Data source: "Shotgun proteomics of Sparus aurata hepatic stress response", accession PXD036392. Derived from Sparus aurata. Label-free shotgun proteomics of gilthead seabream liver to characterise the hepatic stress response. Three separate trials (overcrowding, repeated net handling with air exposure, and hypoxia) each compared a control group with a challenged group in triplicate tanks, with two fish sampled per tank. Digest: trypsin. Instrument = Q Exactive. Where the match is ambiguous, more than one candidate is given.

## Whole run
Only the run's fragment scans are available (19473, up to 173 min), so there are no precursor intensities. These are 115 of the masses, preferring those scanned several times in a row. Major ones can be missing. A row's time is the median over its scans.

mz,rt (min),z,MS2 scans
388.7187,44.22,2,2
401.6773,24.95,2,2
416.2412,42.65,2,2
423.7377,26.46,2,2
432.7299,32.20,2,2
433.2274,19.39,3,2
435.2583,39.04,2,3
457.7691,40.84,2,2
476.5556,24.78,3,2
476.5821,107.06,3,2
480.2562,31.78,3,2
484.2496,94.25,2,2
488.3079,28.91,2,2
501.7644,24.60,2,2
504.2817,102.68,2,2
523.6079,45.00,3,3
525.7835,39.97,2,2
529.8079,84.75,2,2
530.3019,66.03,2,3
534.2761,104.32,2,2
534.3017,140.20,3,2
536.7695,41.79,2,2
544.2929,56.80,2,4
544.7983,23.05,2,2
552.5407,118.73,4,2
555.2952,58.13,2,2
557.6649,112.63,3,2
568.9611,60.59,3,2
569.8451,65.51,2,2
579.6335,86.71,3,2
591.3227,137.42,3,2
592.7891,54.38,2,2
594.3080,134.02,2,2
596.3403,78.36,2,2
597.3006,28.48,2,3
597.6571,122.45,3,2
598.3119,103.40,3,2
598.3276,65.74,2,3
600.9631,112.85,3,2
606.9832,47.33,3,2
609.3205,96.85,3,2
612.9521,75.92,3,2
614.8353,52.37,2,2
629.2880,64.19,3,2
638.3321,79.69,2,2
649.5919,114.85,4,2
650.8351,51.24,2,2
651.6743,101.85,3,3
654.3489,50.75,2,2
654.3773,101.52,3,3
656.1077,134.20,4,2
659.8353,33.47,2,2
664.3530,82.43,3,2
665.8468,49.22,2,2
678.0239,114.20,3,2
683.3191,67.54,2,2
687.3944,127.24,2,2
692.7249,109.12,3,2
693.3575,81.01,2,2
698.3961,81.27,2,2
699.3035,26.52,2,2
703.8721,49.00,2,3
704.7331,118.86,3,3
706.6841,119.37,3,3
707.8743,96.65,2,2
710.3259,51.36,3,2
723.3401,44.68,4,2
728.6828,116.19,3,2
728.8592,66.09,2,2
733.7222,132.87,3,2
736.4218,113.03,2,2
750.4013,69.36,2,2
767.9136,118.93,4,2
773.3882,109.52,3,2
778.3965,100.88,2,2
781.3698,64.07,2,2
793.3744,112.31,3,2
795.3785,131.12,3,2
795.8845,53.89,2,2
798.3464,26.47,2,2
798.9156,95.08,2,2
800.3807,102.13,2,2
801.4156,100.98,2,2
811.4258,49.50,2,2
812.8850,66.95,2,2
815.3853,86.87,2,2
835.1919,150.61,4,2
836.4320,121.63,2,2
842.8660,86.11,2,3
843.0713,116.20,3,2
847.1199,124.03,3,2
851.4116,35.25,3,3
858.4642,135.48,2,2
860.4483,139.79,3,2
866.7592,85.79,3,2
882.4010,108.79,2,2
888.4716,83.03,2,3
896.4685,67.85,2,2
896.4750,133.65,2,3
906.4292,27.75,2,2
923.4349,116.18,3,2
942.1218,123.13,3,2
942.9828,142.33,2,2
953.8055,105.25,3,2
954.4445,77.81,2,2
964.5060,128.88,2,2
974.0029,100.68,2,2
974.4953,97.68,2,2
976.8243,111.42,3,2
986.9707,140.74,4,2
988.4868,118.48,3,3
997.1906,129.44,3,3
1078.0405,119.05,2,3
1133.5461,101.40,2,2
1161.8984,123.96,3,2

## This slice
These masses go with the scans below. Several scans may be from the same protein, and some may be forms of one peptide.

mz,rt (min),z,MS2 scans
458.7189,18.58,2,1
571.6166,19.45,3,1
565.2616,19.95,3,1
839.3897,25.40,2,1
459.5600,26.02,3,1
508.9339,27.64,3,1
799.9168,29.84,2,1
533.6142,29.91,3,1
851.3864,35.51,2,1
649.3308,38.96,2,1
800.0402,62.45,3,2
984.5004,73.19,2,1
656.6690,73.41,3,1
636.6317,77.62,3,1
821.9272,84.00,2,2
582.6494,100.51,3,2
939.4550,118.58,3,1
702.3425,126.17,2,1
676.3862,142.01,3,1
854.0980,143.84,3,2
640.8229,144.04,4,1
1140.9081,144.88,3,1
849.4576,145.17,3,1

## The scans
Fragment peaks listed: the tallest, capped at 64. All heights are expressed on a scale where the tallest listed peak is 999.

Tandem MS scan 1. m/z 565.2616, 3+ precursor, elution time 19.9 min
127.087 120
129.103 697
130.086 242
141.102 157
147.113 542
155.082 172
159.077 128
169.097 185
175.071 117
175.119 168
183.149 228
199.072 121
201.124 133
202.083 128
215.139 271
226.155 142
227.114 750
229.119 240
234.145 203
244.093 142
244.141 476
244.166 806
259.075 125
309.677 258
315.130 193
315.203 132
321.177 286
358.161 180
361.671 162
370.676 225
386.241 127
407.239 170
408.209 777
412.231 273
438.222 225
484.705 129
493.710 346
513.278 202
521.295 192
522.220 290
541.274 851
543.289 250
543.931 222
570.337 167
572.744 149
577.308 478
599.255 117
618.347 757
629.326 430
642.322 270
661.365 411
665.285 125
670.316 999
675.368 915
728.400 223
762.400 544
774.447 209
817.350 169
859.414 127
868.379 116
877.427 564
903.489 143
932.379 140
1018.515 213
Peptide candidates: {"SRPAEEM[+15.9949]DSGPISSSK": "99%"}
Marked peaks:
127.087 120 internal-GP-28
129.103 697 y1-18
130.086 242 y1-17
141.102 157 internal-PA-28
147.113 542 y1
155.082 172 internal-GP
159.077 128 ?
169.097 185 internal-PA
175.071 117 internal-SS
175.119 168 ?
183.149 228 ?
199.072 121 ?
201.124 133 internal-IS
202.083 128 ?
215.139 271 ?
226.155 142 ?
227.114 750 b2-17
229.119 240 ?
234.145 203 y2
244.093 142 ?
244.141 476 b2
244.166 806 ?
259.075 125 ?
309.677 258 y6^2
315.130 193 ?
315.203 132 ?
321.177 286 y3
358.161 180 ?
361.671 162 ?
370.676 225 ?
386.241 127 ?
407.239 170 ?
408.209 777 y4
412.231 273 b4
438.222 225 ?
484.705 129 ?
493.710 346 ?
513.278 202 a5
521.295 192 y5
522.220 290 ?
541.274 851 b5
543.289 250 ?
543.931 222 precursor-64^3
570.337 167 ?
572.744 149 ?
577.308 478 ?
599.255 117 ?
618.347 757 y6
629.326 430 ?
642.322 270 a6
661.365 411 ?
665.285 125 ?
670.316 999 b6
675.368 915 y7
728.400 223 ?
762.400 544 y8
774.447 209 ?
817.350 169 b7
859.414 127 y9-18
868.379 116 b8-64
877.427 564 y9
903.489 143 ?
932.379 140 b8
1018.515 213 ?
Looks chimeric with: GRSHTGGSMDGTANSNVDQAAPK/4 at m/z 565.26, with 244.166 y2, 315.203 y3, 386.241 y4, 438.222 b4, 629.326 y6, 728.400 y7

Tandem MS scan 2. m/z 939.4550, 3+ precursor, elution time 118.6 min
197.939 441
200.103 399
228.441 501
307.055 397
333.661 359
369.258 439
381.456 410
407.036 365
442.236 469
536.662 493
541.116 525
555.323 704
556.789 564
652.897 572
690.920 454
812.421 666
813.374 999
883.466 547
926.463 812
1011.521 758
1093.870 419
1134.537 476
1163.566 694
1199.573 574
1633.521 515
Peptide candidates: {"RAVDLQEAQTYADDNSLLFMETSAK": "90%"}
Marked peaks:
197.939 441 ?
200.103 399 internal-AQ
228.441 501 ?
307.055 397 ?
333.661 359 y6^2
369.258 439 ?
381.456 410 ?
407.036 365 ?
442.236 469 b4
536.662 493 ?
541.116 525 ?
555.323 704 b5
556.789 564 b10^2
652.897 572 ?
690.920 454 ?
812.421 666 b7
813.374 999 y7
883.466 547 b8
926.463 812 y8
1011.521 758 b9
1093.870 419 ?
1134.537 476 ?
1163.566 694 ?
1199.573 574 ?
1633.521 515 ?

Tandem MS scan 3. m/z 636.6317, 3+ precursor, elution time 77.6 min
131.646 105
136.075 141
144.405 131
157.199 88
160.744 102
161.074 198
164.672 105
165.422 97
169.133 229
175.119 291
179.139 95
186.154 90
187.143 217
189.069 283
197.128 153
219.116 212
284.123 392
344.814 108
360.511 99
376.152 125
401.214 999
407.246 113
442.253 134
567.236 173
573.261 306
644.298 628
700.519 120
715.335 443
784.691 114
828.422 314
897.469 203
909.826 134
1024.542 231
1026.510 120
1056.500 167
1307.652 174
Peptide candidates: {"GMEPADPDAPVLAAGDPER": "99%"}
Marked peaks:
131.646 105 ?
136.075 141 ?
144.405 131 ?
157.199 88 ?
160.744 102 ?
161.074 198 a2
164.672 105 ?
165.422 97 ?
169.133 229 internal-PV-28
175.119 291 y1
179.139 95 ?
186.154 90 ?
187.143 217 ?
189.069 283 b2
197.128 153 internal-PV
219.116 212 ?
284.123 392 internal-PAD
344.814 108 ?
360.511 99 ?
376.152 125 ?
401.214 999 y3
407.246 113 ?
442.253 134 ?
567.236 173 internal-PADPDA
573.261 306 y5
644.298 628 y6
700.519 120 ?
715.335 443 y7
784.691 114 ?
828.422 314 y8
897.469 203 ?
909.826 134 ?
1024.542 231 y10
1026.510 120 ?
1056.500 167 ?
1307.652 174 y13

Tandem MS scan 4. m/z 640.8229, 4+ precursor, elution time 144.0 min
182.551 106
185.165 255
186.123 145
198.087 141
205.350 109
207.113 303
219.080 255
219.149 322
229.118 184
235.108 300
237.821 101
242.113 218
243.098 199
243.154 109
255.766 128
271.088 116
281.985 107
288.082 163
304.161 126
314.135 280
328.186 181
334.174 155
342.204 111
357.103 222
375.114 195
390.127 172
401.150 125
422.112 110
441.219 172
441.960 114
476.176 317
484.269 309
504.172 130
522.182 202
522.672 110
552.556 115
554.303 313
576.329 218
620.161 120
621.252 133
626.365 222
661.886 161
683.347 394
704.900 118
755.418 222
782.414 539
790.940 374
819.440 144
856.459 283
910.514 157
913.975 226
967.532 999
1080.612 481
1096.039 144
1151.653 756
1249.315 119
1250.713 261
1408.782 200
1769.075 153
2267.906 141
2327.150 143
Peptide candidates: {"DGDSFVLDMATSAVALGKVELHER": "99%"}
Marked peaks:
182.551 106 ?
185.165 255 ?
186.123 145 internal-GK
198.087 141 ?
205.350 109 ?
207.113 303 internal-SF-28
219.080 255 ?
219.149 322 ?
229.118 184 internal-LD
235.108 300 internal-SF
237.821 101 ?
242.113 218 ?
243.098 199 ?
243.154 109 ?
255.766 128 ?
271.088 116 ?
281.985 107 ?
288.082 163 b3
304.161 126 y2
314.135 280 ?
328.186 181 internal-VLD
334.174 155 internal-SFV
342.204 111 internal-VEL
357.103 222 b4-18
375.114 195 b4
390.127 172 ?
401.150 125 ?
422.112 110 ?
441.219 172 y3
441.960 114 ?
476.176 317 ?
484.269 309 y8^2
504.172 130 b5-18
522.182 202 b5
522.672 110 ?
552.556 115 ?
554.303 313 y4
576.329 218 y10^2
620.161 120 ?
621.252 133 b6
626.365 222 ?
661.886 161 ?
683.347 394 y5
704.900 118 y13^2
755.418 222 y14^2
782.414 539 y6
790.940 374 y15^2
819.440 144 ?
856.459 283 y16^2
910.514 157 y7
913.975 226 y17^2
967.532 999 y8
1080.612 481 y9
1096.039 144 ?
1151.653 756 y10
1249.315 119 ?
1250.713 261 y11
1408.782 200 y13
1769.075 153 ?
2267.906 141 ?
2327.150 143 ?

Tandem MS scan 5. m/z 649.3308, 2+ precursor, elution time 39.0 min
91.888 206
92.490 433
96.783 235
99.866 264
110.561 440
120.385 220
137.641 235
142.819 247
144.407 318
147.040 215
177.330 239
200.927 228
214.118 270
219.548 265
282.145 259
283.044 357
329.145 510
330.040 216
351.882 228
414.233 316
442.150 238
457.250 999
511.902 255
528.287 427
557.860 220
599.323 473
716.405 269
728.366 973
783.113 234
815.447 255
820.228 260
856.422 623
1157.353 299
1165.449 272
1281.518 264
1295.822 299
Peptide candidates: {"GGVDLQEAAPQGR": "99%"}
Marked peaks:
91.888 206 ?
92.490 433 ?
96.783 235 ?
99.866 264 ?
110.561 440 ?
120.385 220 ?
137.641 235 ?
142.819 247 ?
144.407 318 ?
147.040 215 ?
177.330 239 ?
200.927 228 ?
214.118 270 b3
219.548 265 ?
282.145 259 ?
283.044 357 ?
329.145 510 b4
330.040 216 ?
351.882 228 ?
414.233 316 ?
442.150 238 ?
457.250 999 y4
511.902 255 ?
528.287 427 y5
557.860 220 ?
599.323 473 y6
716.405 269 ?
728.366 973 y7
783.113 234 ?
815.447 255 ?
820.228 260 ?
856.422 623 y8
1157.353 299 ?
1165.449 272 ?
1281.518 264 ?
1295.822 299 ?

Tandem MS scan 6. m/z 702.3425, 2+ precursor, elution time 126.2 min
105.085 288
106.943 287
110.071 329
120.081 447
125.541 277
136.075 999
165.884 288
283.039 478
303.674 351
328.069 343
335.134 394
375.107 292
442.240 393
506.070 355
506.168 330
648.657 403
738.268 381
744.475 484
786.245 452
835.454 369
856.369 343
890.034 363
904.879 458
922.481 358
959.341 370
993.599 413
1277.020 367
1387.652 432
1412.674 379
Peptide candidates: {"YGNFSLATMFPR": "90%"}
Marked peaks:
105.085 288 ?
106.943 287 ?
110.071 329 ?
120.081 447 F immonium
125.541 277 ?
136.075 999 Y immonium
165.884 288 ?
283.039 478 ?
303.674 351 ?
328.069 343 ?
335.134 394 b3
375.107 292 ?
442.240 393 ?
506.070 355 ?
506.168 330 ?
648.657 403 ?
738.268 381 ?
744.475 484 ?
786.245 452 ?
835.454 369 y7
856.369 343 ?
890.034 363 ?
904.879 458 ?
922.481 358 y8
959.341 370 ?
993.599 413 ?
1277.020 367 ?
1387.652 432 ?
1412.674 379 ?

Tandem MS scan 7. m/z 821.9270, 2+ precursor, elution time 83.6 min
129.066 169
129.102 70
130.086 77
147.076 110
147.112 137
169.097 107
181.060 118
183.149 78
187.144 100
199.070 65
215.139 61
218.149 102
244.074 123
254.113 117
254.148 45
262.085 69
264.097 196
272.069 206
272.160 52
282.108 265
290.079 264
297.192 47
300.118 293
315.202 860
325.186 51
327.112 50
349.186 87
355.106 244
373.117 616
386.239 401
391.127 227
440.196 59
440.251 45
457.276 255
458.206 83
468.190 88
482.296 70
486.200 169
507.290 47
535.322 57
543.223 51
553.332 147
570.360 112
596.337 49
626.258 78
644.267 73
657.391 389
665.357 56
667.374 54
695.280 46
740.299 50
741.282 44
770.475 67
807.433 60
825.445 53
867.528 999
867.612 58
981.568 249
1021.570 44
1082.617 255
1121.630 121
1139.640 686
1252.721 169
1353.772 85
Peptide candidates: {"EC[+57.0215]TLGTNPISLAAPAK": "99%"}
Marked peaks:
129.066 169 ?
129.102 70 y1-18
130.086 77 y1-17
147.076 110 ?
147.112 137 y1
169.097 107 internal-AP
181.060 118 ?
183.149 78 ?
187.144 100 internal-TL-28
199.070 65 ?
215.139 61 internal-TL
218.149 102 y2
244.074 123 ?
254.113 117 ?
254.148 45 internal-TLG-18
262.085 69 a2
264.097 196 ?
272.069 206 b2-18
272.160 52 internal-TLG
282.108 265 ?
290.079 264 b2
297.192 47 y3-18
300.118 293 ?
315.202 860 y3
325.186 51 internal-NPI
327.112 50 ?
349.186 87 ?
355.106 244 ?
373.117 616 b3-18
386.239 401 y4
391.127 227 b3
440.196 59 ?
440.251 45 y5-17
457.276 255 y5
458.206 83 ?
468.190 88 ?
482.296 70 internal-PISLA
486.200 169 b4-18
507.290 47 ?
535.322 57 ?
543.223 51 b5-18
553.332 147 y6-17
570.360 112 y6
596.337 49 ?
626.258 78 ?
644.267 73 b6-18
657.391 389 y7
665.357 56 ?
667.374 54 ?
695.280 46 ?
740.299 50 ?
741.282 44 ?
770.475 67 y8
807.433 60 ?
825.445 53 ?
867.528 999 y9
867.612 58 ?
981.568 249 y10
1021.570 44 ?
1082.617 255 y11
1121.630 121 y12-18
1139.640 686 y12
1252.721 169 y13
1353.772 85 y14

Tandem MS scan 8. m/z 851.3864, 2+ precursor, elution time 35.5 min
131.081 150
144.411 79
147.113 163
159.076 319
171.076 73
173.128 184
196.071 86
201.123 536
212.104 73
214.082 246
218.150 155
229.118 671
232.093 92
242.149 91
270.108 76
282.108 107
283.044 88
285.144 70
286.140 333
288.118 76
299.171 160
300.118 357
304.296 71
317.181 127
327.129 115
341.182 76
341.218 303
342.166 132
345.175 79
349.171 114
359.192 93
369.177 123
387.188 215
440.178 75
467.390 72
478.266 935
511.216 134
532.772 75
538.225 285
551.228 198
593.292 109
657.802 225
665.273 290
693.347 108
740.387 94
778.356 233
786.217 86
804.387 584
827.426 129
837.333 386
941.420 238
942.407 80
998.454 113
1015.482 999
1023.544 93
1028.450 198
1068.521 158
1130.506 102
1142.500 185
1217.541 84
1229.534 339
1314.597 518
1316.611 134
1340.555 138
Peptide candidates: {"GSSIQSNSYINSDSDK": "90%"}
Marked peaks:
131.081 150 ?
144.411 79 ?
147.113 163 y1
159.076 319 ?
171.076 73 ?
173.128 184 ?
196.071 86 ?
201.123 536 ?
212.104 73 ?
214.082 246 b3-18
218.150 155 ?
229.118 671 ?
232.093 92 b3
242.149 91 ?
270.108 76 ?
282.108 107 ?
283.044 88 ?
285.144 70 ?
286.140 333 ?
288.118 76 ?
299.171 160 ?
300.118 357 ?
304.296 71 ?
317.181 127 a4
327.129 115 ?
341.182 76 ?
341.218 303 ?
342.166 132 ?
345.175 79 b4
349.171 114 y3
359.192 93 ?
369.177 123 ?
387.188 215 ?
440.178 75 ?
467.390 72 ?
478.266 935 ?
511.216 134 ?
532.772 75 ?
538.225 285 ?
551.228 198 y5
593.292 109 ?
657.802 225 ?
665.273 290 y6
693.347 108 ?
740.387 94 ?
778.356 233 y7
786.217 86 ?
804.387 584 ?
827.426 129 ?
837.333 386 ?
941.420 238 y8
942.407 80 ?
998.454 113 ?
1015.482 999 ?
1023.544 93 ?
1028.450 198 y9
1068.521 158 ?
1130.506 102 ?
1142.500 185 y10
1217.541 84 ?
1229.534 339 y11
1314.597 518 ?
1316.611 134 ?
1340.555 138 y12-17
Looks chimeric with: VEGTPSDPNPNDPYAK/2 at m/z 850.89, with 218.150 y2, 229.118 b2, 286.140 b3, 387.188 b4, 478.266 y4, 593.292 y5, 804.387 y7, 1015.482 y9, 1130.506 y10, 1217.541 y11, 1314.597 y12

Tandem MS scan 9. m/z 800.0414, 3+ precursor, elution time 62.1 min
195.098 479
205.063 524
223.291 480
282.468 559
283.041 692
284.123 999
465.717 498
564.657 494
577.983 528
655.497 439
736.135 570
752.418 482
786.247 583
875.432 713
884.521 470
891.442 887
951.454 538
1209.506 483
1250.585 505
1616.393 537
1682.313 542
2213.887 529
Peptide candidates: {"GM[+15.9949]EPADPDAPVLAAGDPERTNMK": "60%"}
Marked peaks:
195.098 479 ?
205.063 524 b2
223.291 480 ?
282.468 559 ?
283.041 692 ?
284.123 999 ?
465.717 498 ?
564.657 494 ?
577.983 528 ?
655.497 439 ?
736.135 570 ?
752.418 482 ?
786.247 583 ?
875.432 713 y7
884.521 470 ?
891.442 887 y17^2
951.454 538 ?
1209.506 483 ?
1250.585 505 ?
1616.393 537 ?
1682.313 542 ?
2213.887 529 ?

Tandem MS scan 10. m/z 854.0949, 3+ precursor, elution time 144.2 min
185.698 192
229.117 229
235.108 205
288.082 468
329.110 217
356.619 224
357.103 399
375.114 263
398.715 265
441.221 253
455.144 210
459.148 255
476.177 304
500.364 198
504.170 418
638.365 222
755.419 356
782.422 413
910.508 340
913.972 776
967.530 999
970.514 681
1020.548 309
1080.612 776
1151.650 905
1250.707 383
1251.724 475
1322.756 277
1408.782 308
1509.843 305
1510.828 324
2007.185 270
Same neutral mass as scan 4, in a different charge state and at about the same time. Recurring here: that scan's y7, y8, y9, y10, y11, y13, y14^2 and y17^2.
Peptide candidates: {"DGDSFVLDMATSAVALGKVELHER": "99%"}
Marked peaks:
185.698 192 ?
229.117 229 internal-LD
235.108 205 internal-SF
288.082 468 b3
329.110 217 ?
356.619 224 ?
357.103 399 b4-18
375.114 263 b4
398.715 265 ?
441.221 253 y3
455.144 210 ?
459.148 255 ?
476.177 304 ?
500.364 198 ?
504.170 418 b5-18
638.365 222 ?
755.419 356 y14^2
782.422 413 ?
910.508 340 y7
913.972 776 y17^2
967.530 999 y8
970.514 681 y18^2
1020.548 309 ?
1080.612 776 y9
1151.650 905 y10
1250.707 383 y11
1251.724 475 ?
1322.756 277 ?
1408.782 308 y13
1509.843 305 y14
1510.828 324 ?
2007.185 270 ?

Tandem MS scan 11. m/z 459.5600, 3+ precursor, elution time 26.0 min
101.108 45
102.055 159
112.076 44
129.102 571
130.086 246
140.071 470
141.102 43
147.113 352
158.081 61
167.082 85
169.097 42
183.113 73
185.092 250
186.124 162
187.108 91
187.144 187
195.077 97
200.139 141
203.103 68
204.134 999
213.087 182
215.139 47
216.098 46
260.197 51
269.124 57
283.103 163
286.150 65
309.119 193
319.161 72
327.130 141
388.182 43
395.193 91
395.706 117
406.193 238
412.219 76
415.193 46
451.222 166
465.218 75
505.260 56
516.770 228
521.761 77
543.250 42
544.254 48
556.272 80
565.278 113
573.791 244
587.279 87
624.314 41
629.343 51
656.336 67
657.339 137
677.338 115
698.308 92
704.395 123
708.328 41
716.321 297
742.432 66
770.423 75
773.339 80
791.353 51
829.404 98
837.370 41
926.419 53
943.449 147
Peptide candidates: {"ETNIEREVSDGK": "99%"}
Marked peaks:
101.108 45 K immonium
102.055 159 a1
112.076 44 ?
129.102 571 y1-18
130.086 246 y1-17
140.071 470 ?
141.102 43 ?
147.113 352 y1
158.081 61 ?
167.082 85 ?
169.097 42 ?
183.113 73 ?
185.092 250 ?
186.124 162 y2-18
187.108 91 y2-17
187.144 187 ?
195.077 97 ?
200.139 141 ?
203.103 68 a2
204.134 999 y2
213.087 182 b2-18
215.139 47 ?
216.098 46 internal-TN
260.197 51 ?
269.124 57 ?
283.103 163 ?
286.150 65 internal-ER
309.119 193 ?
319.161 72 y3
327.130 141 b3-18
388.182 43 y4-18
395.193 91 ?
395.706 117 y7^2
406.193 238 y4
412.219 76 ?
415.193 46 internal-ERE
451.222 166 y8-18^2
465.218 75 ?
505.260 56 y5
516.770 228 y9^2
521.761 77 ?
543.250 42 ?
544.254 48 ?
556.272 80 ?
565.278 113 y10-17^2
573.791 244 y10^2
587.279 87 ?
624.314 41 y11^2
629.343 51 ?
656.336 67 ?
657.339 137 ?
677.338 115 ?
698.308 92 ?
704.395 123 ?
708.328 41 ?
716.321 297 ?
742.432 66 ?
770.423 75 ?
773.339 80 ?
791.353 51 ?
829.404 98 ?
837.370 41 ?
926.419 53 ?
943.449 147 ?

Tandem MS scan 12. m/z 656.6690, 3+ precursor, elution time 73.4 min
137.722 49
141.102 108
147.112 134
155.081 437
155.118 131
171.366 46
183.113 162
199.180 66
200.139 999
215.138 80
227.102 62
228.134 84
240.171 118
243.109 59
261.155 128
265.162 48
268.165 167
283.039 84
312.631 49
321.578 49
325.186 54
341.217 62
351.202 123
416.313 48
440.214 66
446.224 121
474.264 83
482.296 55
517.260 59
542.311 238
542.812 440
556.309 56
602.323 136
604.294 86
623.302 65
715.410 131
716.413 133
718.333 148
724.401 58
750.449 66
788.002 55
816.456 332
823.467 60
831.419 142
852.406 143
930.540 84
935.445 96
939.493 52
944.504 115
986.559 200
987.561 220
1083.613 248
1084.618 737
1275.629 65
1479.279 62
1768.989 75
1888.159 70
Peptide candidates: {"IPEPADTQTALINAQEEK": "90%"}
Marked peaks:
137.722 49 ?
141.102 108 ?
147.112 134 y1
155.081 437 ?
155.118 131 ?
171.366 46 ?
183.113 162 ?
199.180 66 ?
200.139 999 ?
215.138 80 ?
227.102 62 ?
228.134 84 ?
240.171 118 ?
243.109 59 ?
261.155 128 ?
265.162 48 ?
268.165 167 ?
283.039 84 ?
312.631 49 ?
321.578 49 ?
325.186 54 ?
341.217 62 ?
351.202 123 ?
416.313 48 ?
440.214 66 ?
446.224 121 ?
474.264 83 ?
482.296 55 ?
517.260 59 ?
542.311 238 ?
542.812 440 ?
556.309 56 ?
602.323 136 ?
604.294 86 y5
623.302 65 b6
715.410 131 ?
716.413 133 ?
718.333 148 y6
724.401 58 ?
750.449 66 ?
788.002 55 ?
816.456 332 ?
823.467 60 ?
831.419 142 y7
852.406 143 b8
930.540 84 ?
935.445 96 b9-18
939.493 52 ?
944.504 115 y8
986.559 200 ?
987.561 220 ?
1083.613 248 ?
1084.618 737 ?
1275.629 65 ?
1479.279 62 ?
1768.989 75 ?
1888.159 70 ?
Looks chimeric with: NIPGITLQNVNK/2 at m/z 655.87, with 228.134 b2, 261.155 y2, 325.186 b3, 474.264 y4, 602.323 y5, 715.410 y6, 816.456 y7, 986.559 y9, 1083.613 y10

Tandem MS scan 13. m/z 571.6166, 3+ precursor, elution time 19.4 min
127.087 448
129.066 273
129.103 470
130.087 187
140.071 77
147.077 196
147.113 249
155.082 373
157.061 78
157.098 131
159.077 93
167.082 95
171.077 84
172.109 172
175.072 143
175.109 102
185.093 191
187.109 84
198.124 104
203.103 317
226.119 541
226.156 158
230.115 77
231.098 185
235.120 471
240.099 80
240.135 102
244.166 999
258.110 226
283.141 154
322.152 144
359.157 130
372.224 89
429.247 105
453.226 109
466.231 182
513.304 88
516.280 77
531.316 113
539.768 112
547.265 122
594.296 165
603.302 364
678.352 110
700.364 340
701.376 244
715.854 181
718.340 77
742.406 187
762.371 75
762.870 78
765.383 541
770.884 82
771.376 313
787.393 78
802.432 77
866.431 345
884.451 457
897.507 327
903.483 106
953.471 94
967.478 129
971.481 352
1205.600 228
Peptide candidates: {"GPQPQPHSPSPSSGPQK": "95%"}
Marked peaks:
127.087 448 a2
129.066 273 ?
129.103 470 y1-18
130.087 187 y1-17
140.071 77 ?
147.077 196 ?
147.113 249 y1
155.082 373 b2
157.061 78 ?
157.098 131 ?
159.077 93 ?
167.082 95 ?
171.077 84 ?
172.109 172 ?
175.072 143 ?
175.109 102 ?
185.093 191 ?
187.109 84 ?
198.124 104 ?
203.103 317 ?
226.119 541 ?
226.156 158 ?
230.115 77 ?
231.098 185 ?
235.120 471 ?
240.099 80 ?
240.135 102 ?
244.166 999 ?
258.110 226 ?
283.141 154 b3
322.152 144 internal-PHS
359.157 130 internal-SPSS
372.224 89 y3
429.247 105 y4
453.226 109 ?
466.231 182 ?
513.304 88 ?
516.280 77 y5
531.316 113 ?
539.768 112 ?
547.265 122 internal-PQPHS
594.296 165 y12-18^2
603.302 364 ?
678.352 110 ?
700.364 340 y7
701.376 244 ?
715.854 181 y14^2
718.340 77 ?
742.406 187 ?
762.371 75 ?
762.870 78 ?
765.383 541 ?
770.884 82 y15-18^2
771.376 313 y15-17^2
787.393 78 y8
802.432 77 ?
866.431 345 y9-18
884.451 457 y9
897.507 327 ?
903.483 106 ?
953.471 94 y10-18
967.478 129 ?
971.481 352 y10
1205.600 228 y12

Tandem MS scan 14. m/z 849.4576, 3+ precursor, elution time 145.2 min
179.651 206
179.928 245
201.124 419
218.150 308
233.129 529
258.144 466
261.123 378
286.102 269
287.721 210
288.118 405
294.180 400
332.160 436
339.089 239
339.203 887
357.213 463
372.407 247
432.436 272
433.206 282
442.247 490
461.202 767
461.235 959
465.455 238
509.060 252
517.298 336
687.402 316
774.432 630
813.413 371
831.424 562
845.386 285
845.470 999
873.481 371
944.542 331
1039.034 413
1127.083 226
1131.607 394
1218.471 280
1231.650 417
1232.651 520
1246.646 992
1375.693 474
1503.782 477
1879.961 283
Peptide candidates: {"GVISLPYAEIKEPFEGWLDLAAK": "90%"}
Marked peaks:
179.651 206 ?
179.928 245 ?
201.124 419 y2-17
218.150 308 y2
233.129 529 ?
258.144 466 ?
261.123 378 ?
286.102 269 ?
287.721 210 ?
288.118 405 ?
294.180 400 ?
332.160 436 internal-PYA
339.089 239 ?
339.203 887 b4-18
357.213 463 b4
372.407 247 ?
432.436 272 ?
433.206 282 ?
442.247 490 ?
461.202 767 internal-PYAE
461.235 959 ?
465.455 238 ?
509.060 252 ?
517.298 336 y5
687.402 316 ?
774.432 630 ?
813.413 371 ?
831.424 562 ?
845.386 285 ?
845.470 999 ?
873.481 371 y8
944.542 331 ?
1039.034 413 y18^2
1127.083 226 ?
1131.607 394 ?
1218.471 280 ?
1231.650 417 ?
1232.651 520 ?
1246.646 992 y11
1375.693 474 y12
1503.782 477 y13
1879.961 283 ?

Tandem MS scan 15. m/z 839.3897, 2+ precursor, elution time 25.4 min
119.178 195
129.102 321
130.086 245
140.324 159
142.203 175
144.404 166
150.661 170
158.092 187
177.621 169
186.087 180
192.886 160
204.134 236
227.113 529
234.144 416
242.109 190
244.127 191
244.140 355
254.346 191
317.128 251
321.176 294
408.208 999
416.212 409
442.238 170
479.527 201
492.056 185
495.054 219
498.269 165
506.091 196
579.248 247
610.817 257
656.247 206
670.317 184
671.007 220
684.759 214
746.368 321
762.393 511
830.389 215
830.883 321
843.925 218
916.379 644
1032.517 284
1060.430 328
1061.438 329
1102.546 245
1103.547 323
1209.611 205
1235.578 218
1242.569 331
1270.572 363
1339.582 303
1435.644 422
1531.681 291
Compared with scan 1, this peptide measures about 16.00 Da lighter. The peaks in common include that scan's b2, b6, y2, y3, y4 and y8. Shifted by that mass: that scan's b8 to 916.379.
Peptide candidates: {"SRPAEEMDSGPISSSK": "99%"}
Marked peaks:
119.178 195 ?
129.102 321 y1-18
130.086 245 y1-17
140.324 159 ?
142.203 175 ?
144.404 166 ?
150.661 170 ?
158.092 187 ?
177.621 169 ?
186.087 180 ?
192.886 160 ?
204.134 236 ?
227.113 529 b2-17
234.144 416 y2
242.109 190 ?
244.127 191 ?
244.140 355 b2
254.346 191 ?
317.128 251 ?
321.176 294 y3
408.208 999 y4
416.212 409 ?
442.238 170 ?
479.527 201 ?
492.056 185 ?
495.054 219 ?
498.269 165 ?
506.091 196 ?
579.248 247 b11^2
610.817 257 ?
656.247 206 ?
670.317 184 b6
671.007 220 ?
684.759 214 ?
746.368 321 ?
762.393 511 y8
830.389 215 precursor-18^2
830.883 321 precursor-17^2
843.925 218 ?
916.379 644 b8
1032.517 284 ?
1060.430 328 b10
1061.438 329 b10 M+1
1102.546 245 ?
1103.547 323 ?
1209.611 205 ?
1235.578 218 ?
1242.569 331 a12
1270.572 363 b12
1339.582 303 b13-18
1435.644 422 ?
1531.681 291 b15

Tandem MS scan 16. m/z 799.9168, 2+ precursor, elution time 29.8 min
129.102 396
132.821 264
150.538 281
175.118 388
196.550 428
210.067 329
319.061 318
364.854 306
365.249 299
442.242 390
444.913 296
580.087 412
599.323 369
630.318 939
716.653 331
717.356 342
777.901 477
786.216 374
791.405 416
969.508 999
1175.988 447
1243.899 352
Peptide candidates: {"TRTGVDLQEAAPQGR": "60%"}
Marked peaks:
129.102 396 ?
132.821 264 ?
150.538 281 ?
175.118 388 y1
196.550 428 ?
210.067 329 ?
319.061 318 ?
364.854 306 ?
365.249 299 ?
442.242 390 ?
444.913 296 ?
580.087 412 ?
599.323 369 y6
630.318 939 b6
716.653 331 ?
717.356 342 ?
777.901 477 ?
786.216 374 ?
791.405 416 precursor-17^2
969.508 999 y9
1175.988 447 ?
1243.899 352 ?

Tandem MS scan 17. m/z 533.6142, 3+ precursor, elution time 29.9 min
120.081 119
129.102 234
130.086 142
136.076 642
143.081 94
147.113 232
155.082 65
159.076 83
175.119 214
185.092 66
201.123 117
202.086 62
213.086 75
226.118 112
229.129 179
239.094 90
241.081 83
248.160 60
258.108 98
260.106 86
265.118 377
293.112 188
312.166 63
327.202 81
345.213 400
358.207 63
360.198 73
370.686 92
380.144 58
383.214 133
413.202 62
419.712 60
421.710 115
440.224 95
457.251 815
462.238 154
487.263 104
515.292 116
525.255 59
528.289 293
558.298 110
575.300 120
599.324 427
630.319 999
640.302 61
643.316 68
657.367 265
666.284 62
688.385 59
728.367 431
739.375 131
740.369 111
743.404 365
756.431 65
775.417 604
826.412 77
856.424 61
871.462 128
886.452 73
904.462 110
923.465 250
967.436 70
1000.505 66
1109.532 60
Peptide candidates: {"TRTGVDLQEAAPQGR": "99%"}
Marked peaks:
120.081 119 ?
129.102 234 ?
130.086 142 ?
136.076 642 ?
143.081 94 ?
147.113 232 ?
155.082 65 ?
159.076 83 ?
175.119 214 y1
185.092 66 ?
201.123 117 ?
202.086 62 ?
213.086 75 ?
226.118 112 ?
229.129 179 y4^2
239.094 90 ?
241.081 83 ?
248.160 60 ?
258.108 98 ?
260.106 86 ?
265.118 377 ?
293.112 188 ?
312.166 63 ?
327.202 81 ?
345.213 400 ?
358.207 63 ?
360.198 73 y3
370.686 92 ?
380.144 58 ?
383.214 133 ?
413.202 62 ?
419.712 60 y8-18^2
421.710 115 ?
440.224 95 y4-17
457.251 815 y4
462.238 154 ?
487.263 104 ?
515.292 116 b5
525.255 59 ?
528.289 293 y5
558.298 110 ?
575.300 120 ?
599.324 427 y6
630.319 999 b6
640.302 61 ?
643.316 68 ?
657.367 265 ?
666.284 62 ?
688.385 59 ?
728.367 431 y7
739.375 131 ?
740.369 111 ?
743.404 365 b7
756.431 65 ?
775.417 604 ?
826.412 77 ?
856.424 61 y8
871.462 128 b8
886.452 73 ?
904.462 110 ?
923.465 250 ?
967.436 70 ?
1000.505 66 b9
1109.532 60 ?

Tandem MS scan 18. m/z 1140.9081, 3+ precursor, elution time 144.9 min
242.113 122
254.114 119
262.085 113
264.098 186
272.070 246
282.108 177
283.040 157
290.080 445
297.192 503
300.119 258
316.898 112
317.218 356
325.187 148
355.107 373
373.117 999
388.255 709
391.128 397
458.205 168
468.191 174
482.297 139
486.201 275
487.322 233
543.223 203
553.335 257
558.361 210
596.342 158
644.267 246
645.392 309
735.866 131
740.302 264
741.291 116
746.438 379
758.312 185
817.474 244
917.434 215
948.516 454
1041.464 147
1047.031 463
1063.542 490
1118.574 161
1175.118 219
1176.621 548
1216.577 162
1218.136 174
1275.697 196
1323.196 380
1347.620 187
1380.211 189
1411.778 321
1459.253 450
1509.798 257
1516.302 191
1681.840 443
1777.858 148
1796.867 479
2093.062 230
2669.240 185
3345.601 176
Against scan 7, the neutral mass is about 1777.86 Da heavier. The peaks in common include that scan's b2 and b3. Moved by the same mass: scan 7's y3 to 2093.062 (y21 here).
Peptide candidates: {"EC[+57.0215]TLGTNPISLAAPAKDGDSFVLDMATSAVALGK": "99%"}
Marked peaks:
242.113 122 ?
254.114 119 ?
262.085 113 a2
264.098 186 ?
272.070 246 b2-18
282.108 177 ?
283.040 157 ?
290.080 445 b2
297.192 503 internal-PAK
300.119 258 ?
316.898 112 ?
317.218 356 y3
325.187 148 internal-NPI
355.107 373 ?
373.117 999 b3-18
388.255 709 y4
391.128 397 b3
458.205 168 ?
468.191 174 ?
482.297 139 internal-PISLA
486.201 275 b4-18
487.322 233 y5
543.223 203 b5-18
553.335 257 internal-PISLAA
558.361 210 y6
596.342 158 ?
644.267 246 b6-18
645.392 309 y7
735.866 131 ?
740.302 264 ?
741.291 116 ?
746.438 379 y8
758.312 185 b7-18
817.474 244 y9
917.434 215 ?
948.516 454 y10
1041.464 147 ?
1047.031 463 y21^2
1063.542 490 y11
1118.574 161 ?
1175.118 219 ?
1176.621 548 y12
1216.577 162 ?
1218.136 174 y25^2
1275.697 196 y13
1323.196 380 y27^2
1347.620 187 ?
1380.211 189 y28^2
1411.778 321 ?
1459.253 450 y30^2
1509.798 257 y15
1516.302 191 ?
1681.840 443 y17
1777.858 148 ?
1796.867 479 b18
2093.062 230 y21
2669.240 185 ?
3345.601 176 ?

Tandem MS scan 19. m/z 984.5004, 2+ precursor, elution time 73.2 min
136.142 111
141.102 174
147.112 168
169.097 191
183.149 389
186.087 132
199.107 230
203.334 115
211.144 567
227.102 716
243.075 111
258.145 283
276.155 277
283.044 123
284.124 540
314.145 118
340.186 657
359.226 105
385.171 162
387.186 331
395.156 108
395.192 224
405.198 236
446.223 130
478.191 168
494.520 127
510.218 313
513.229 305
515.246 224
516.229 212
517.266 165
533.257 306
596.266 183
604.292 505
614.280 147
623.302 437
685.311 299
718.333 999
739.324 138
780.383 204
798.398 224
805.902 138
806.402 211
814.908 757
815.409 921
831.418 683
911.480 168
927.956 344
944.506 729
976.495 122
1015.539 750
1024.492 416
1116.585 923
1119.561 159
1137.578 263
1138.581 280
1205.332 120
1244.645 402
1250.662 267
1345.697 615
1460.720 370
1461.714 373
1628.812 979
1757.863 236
The same neutral mass as scan 12, at another charge and at about the same time. The peaks in common include that scan's b6, y1, y5, y6, y7 and y8.
Peptide candidates: {"IPEPADTQTALINAQEEK": "99%"}
Marked peaks:
136.142 111 ?
141.102 174 internal-PA-28
147.112 168 y1
169.097 191 internal-PA
183.149 389 a2
186.087 132 internal-NA
199.107 230 internal-PE-28
203.334 115 ?
211.144 567 b2
227.102 716 internal-PE
243.075 111 ?
258.145 283 y2-18
276.155 277 y2
283.044 123 ?
284.124 540 internal-PAD
314.145 118 internal-NAQ
340.186 657 b3
359.226 105 ?
385.171 162 internal-PADT
387.186 331 y3-18
395.156 108 ?
395.192 224 internal-PEPA
405.198 236 y3
446.223 130 ?
478.191 168 ?
494.520 127 ?
510.218 313 internal-PEPAD
513.229 305 internal-PADTQ
515.246 224 y4-18
516.229 212 y4-17
517.266 165 ?
533.257 306 y4
596.266 183 ?
604.292 505 y5
614.280 147 internal-PADTQT
623.302 437 b6
685.311 299 ?
718.333 999 y6
739.324 138 ?
780.383 204 ?
798.398 224 ?
805.902 138 y15-18^2
806.402 211 y15-17^2
814.908 757 y15^2
815.409 921 y15^2 M+1
831.418 683 y7
911.480 168 ?
927.956 344 y17^2
944.506 729 y8
976.495 122 ?
1015.539 750 y9
1024.492 416 b10
1116.585 923 y10
1119.561 159 b11-18
1137.578 263 b11
1138.581 280 b11 M+1
1205.332 120 ?
1244.645 402 y11
1250.662 267 b12
1345.697 615 y12
1460.720 370 y13
1461.714 373 y13 M+1
1628.812 979 y15
1757.863 236 y16

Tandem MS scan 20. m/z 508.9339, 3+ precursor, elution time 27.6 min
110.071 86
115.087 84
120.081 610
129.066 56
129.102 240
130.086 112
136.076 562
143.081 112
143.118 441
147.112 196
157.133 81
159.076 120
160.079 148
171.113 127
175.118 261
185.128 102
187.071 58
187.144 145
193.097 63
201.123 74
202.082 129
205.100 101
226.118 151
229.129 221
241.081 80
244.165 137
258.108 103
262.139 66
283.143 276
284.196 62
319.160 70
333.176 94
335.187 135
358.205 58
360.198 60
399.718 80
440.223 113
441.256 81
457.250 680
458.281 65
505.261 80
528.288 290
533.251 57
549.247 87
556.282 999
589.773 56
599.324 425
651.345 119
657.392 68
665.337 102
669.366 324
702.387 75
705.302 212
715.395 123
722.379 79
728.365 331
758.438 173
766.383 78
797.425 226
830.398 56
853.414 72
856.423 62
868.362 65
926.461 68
Compared with scan 5, the neutral mass is about 227.13 Da heavier. Recurring here: scan 5's y4, y5, y6, y7 and y8. Shifted by that mass: scan 5's b3 to 441.256 (b5 here), b4 to 556.282 (b6 here).
Peptide candidates: {"ARGGVDLQEAAPQGR": "99%"}
Marked peaks:
110.071 86 ?
115.087 84 internal-AA-28
120.081 610 ?
129.066 56 ?
129.102 240 ?
130.086 112 ?
136.076 562 ?
143.081 112 internal-AA
143.118 441 ?
147.112 196 ?
157.133 81 ?
159.076 120 ?
160.079 148 ?
171.113 127 ?
175.118 261 y1
185.128 102 ?
187.071 58 ?
187.144 145 ?
193.097 63 ?
201.123 74 ?
202.082 129 ?
205.100 101 ?
226.118 151 internal-PQ
229.129 221 y4^2
241.081 80 ?
244.165 137 ?
258.108 103 internal-QE
262.139 66 ?
283.143 276 ?
284.196 62 ?
319.160 70 ?
333.176 94 ?
335.187 135 b7^2
358.205 58 ?
360.198 60 y3
399.718 80 ?
440.223 113 y4-17
441.256 81 b5
457.250 680 y4
458.281 65 ?
505.261 80 ?
528.288 290 y5
533.251 57 ?
549.247 87 ?
556.282 999 b6
589.773 56 ?
599.324 425 y6
651.345 119 ?
657.392 68 ?
665.337 102 ?
669.366 324 b7
702.387 75 ?
705.302 212 ?
715.395 123 ?
722.379 79 ?
728.365 331 y7
758.438 173 ?
766.383 78 ?
797.425 226 b8
830.398 56 ?
853.414 72 ?
856.423 62 y8
868.362 65 ?
926.461 68 b9

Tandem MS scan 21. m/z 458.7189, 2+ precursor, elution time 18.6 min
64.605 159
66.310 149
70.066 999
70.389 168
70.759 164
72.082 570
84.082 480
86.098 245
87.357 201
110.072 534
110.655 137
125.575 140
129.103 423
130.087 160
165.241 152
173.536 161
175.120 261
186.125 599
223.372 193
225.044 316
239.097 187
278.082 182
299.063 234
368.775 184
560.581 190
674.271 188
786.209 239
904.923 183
Peptide candidates: {"KHAEM[+15.9949]ER": "60%"}
Marked peaks:
64.605 159 ?
66.310 149 ?
70.066 999 ?
70.389 168 ?
70.759 164 ?
72.082 570 ?
84.082 480 K-17 immonium
86.098 245 ?
87.357 201 ?
110.072 534 H immonium
110.655 137 ?
125.575 140 ?
129.103 423 ?
130.087 160 ?
165.241 152 ?
173.536 161 ?
175.120 261 y1
186.125 599 ?
223.372 193 ?
225.044 316 ?
239.097 187 ?
278.082 182 ?
299.063 234 ?
368.775 184 ?
560.581 190 ?
674.271 188 ?
786.209 239 ?
904.923 183 ?

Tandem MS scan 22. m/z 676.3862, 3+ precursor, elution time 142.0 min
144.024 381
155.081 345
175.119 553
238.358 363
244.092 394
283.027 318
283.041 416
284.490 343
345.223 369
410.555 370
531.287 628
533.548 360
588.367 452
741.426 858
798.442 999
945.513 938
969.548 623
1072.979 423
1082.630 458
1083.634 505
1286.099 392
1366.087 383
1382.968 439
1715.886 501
Peptide candidates: {"EAGFLRPVVIFGPIADVAR": "90%"}
Marked peaks:
144.024 381 ?
155.081 345 internal-GP
175.119 553 y1
238.358 363 ?
244.092 394 ?
283.027 318 ?
283.041 416 ?
284.490 343 ?
345.223 369 y3
410.555 370 ?
531.287 628 y5
533.548 360 ?
588.367 452 ?
741.426 858 y7
798.442 999 y8
945.513 938 y9
969.548 623 b9
1072.979 423 ?
1082.630 458 b10
1083.634 505 b10 M+1
1286.099 392 ?
1366.087 383 ?
1382.968 439 ?
1715.886 501 ?

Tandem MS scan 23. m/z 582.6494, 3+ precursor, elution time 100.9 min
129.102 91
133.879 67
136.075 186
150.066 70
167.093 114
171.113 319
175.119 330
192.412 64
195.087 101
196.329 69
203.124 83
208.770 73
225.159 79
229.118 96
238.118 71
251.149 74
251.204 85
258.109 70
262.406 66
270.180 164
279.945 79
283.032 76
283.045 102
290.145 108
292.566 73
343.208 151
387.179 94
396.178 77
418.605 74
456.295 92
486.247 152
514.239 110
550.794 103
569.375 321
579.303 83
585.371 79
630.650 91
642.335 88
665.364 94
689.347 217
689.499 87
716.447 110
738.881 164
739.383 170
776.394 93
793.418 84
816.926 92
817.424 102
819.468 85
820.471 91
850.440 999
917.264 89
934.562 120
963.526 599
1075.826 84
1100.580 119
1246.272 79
Peptide candidates: {"IGVVGYGHLGQYLVDR": "99%"}
Marked peaks:
129.102 91 ?
133.879 67 ?
136.075 186 Y immonium
150.066 70 ?
167.093 114 internal-GH-28
171.113 319 b2
175.119 330 y1
192.412 64 ?
195.087 101 internal-GH
196.329 69 ?
203.124 83 ?
208.770 73 ?
225.159 79 ?
229.118 96 ?
238.118 71 ?
251.149 74 internal-HL
251.204 85 ?
258.109 70 ?
262.406 66 ?
270.180 164 b3
279.945 79 ?
283.032 76 ?
283.045 102 ?
290.145 108 y2
292.566 73 ?
343.208 151 ?
387.179 94 ?
396.178 77 ?
418.605 74 ?
456.295 92 ?
486.247 152 ?
514.239 110 ?
550.794 103 y9^2
569.375 321 ?
579.303 83 y10^2
585.371 79 ?
630.650 91 ?
642.335 88 ?
665.364 94 y5
689.347 217 y12^2
689.499 87 ?
716.447 110 ?
738.881 164 y13^2
739.383 170 y13^2 M+1
776.394 93 y6-17
793.418 84 y6
816.926 92 y15^2
817.424 102 y15^2 M+1
819.468 85 ?
820.471 91 ?
850.440 999 y7
917.264 89 ?
934.562 120 ?
963.526 599 y8
1075.826 84 ?
1100.580 119 y9
1246.272 79 ?

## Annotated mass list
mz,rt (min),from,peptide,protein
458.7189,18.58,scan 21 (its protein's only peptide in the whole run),KHAEM[+15.9949]ER (uncertain),"PEX13, if the peptide is right (rests on one peptide)"
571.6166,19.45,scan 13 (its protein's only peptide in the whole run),GPQPQPHSPSPSSGPQK,MOV10 (rests on one peptide)
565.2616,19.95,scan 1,SRPAEEM[+15.9949]DSGPISSSK,CASP3
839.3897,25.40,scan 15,SRPAEEMDSGPISSSK,CASP3
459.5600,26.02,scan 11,ETNIEREVSDGK,fabp4a
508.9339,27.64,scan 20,ARGGVDLQEAAPQGR,a variant or close relative of RAB5C
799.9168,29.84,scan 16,TRTGVDLQEAAPQGR (uncertain),"RAB5C, if the peptide is right"
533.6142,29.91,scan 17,TRTGVDLQEAAPQGR,RAB5C
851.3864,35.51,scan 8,GSSIQSNSYINSDSDK,ubxn4
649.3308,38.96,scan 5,GGVDLQEAAPQGR,a variant or close relative of RAB5C
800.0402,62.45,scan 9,GM[+15.9949]EPADPDAPVLAAGDPERTNMK (uncertain),"Uncharacterized oxidoreductase YjmC-like (A0A671UD72), if the peptide is right"
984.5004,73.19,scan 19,IPEPADTQTALINAQEEK,ATP5PD
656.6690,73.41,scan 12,IPEPADTQTALINAQEEK,ATP5PD
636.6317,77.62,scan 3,GMEPADPDAPVLAAGDPER,Uncharacterized oxidoreductase YjmC-like (A0A671UD72)
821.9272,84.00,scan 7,EC[+57.0215]TLGTNPISLAAPAK,Uncharacterized oxidoreductase YjmC-like (A0A671UD72)
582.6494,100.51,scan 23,IGVVGYGHLGQYLVDR,aspdh
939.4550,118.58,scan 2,RAVDLQEAQTYADDNSLLFMETSAK,RAB5C
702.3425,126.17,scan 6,YGNFSLATMFPR,ubxn4
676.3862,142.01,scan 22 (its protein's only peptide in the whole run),EAGFLRPVVIFGPIADVAR,TJP1 (rests on one peptide)
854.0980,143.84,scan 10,DGDSFVLDMATSAVALGKVELHER,Uncharacterized oxidoreductase YjmC-like (A0A671UD72)
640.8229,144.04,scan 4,DGDSFVLDMATSAVALGKVELHER,Uncharacterized oxidoreductase YjmC-like (A0A671UD72)
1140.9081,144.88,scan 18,EC[+57.0215]TLGTNPISLAAPAKDGDSFVLDMATSAVALGK,Uncharacterized oxidoreductase YjmC-like (A0A671UD72)
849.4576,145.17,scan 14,GVISLPYAEIKEPFEGWLDLAAK,Si:dkey-267n13.1 (A0A671UJQ7)

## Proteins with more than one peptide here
- Scans 2, 5, 17 and 20: 4 peptides of small monomeric GTPase (RAB5C, A0A671Y7S6) or of its close relatives. Scan 16 may belong here too.
- Scans 3, 4, 7, 10 and 18: 4 peptides of Uncharacterized oxidoreductase YjmC-like (LOC115587339, A0A671UD72). These scans cover residues 154-193 and 301-319 of its 362 residues. Scan 9 may belong here too.
- Scans 6 and 8: 2 peptides of UBX domain-containing protein 4 (ubxn4, A0A671VIU3). These scans cover residues 338-349 and 428-443 of its 491 residues.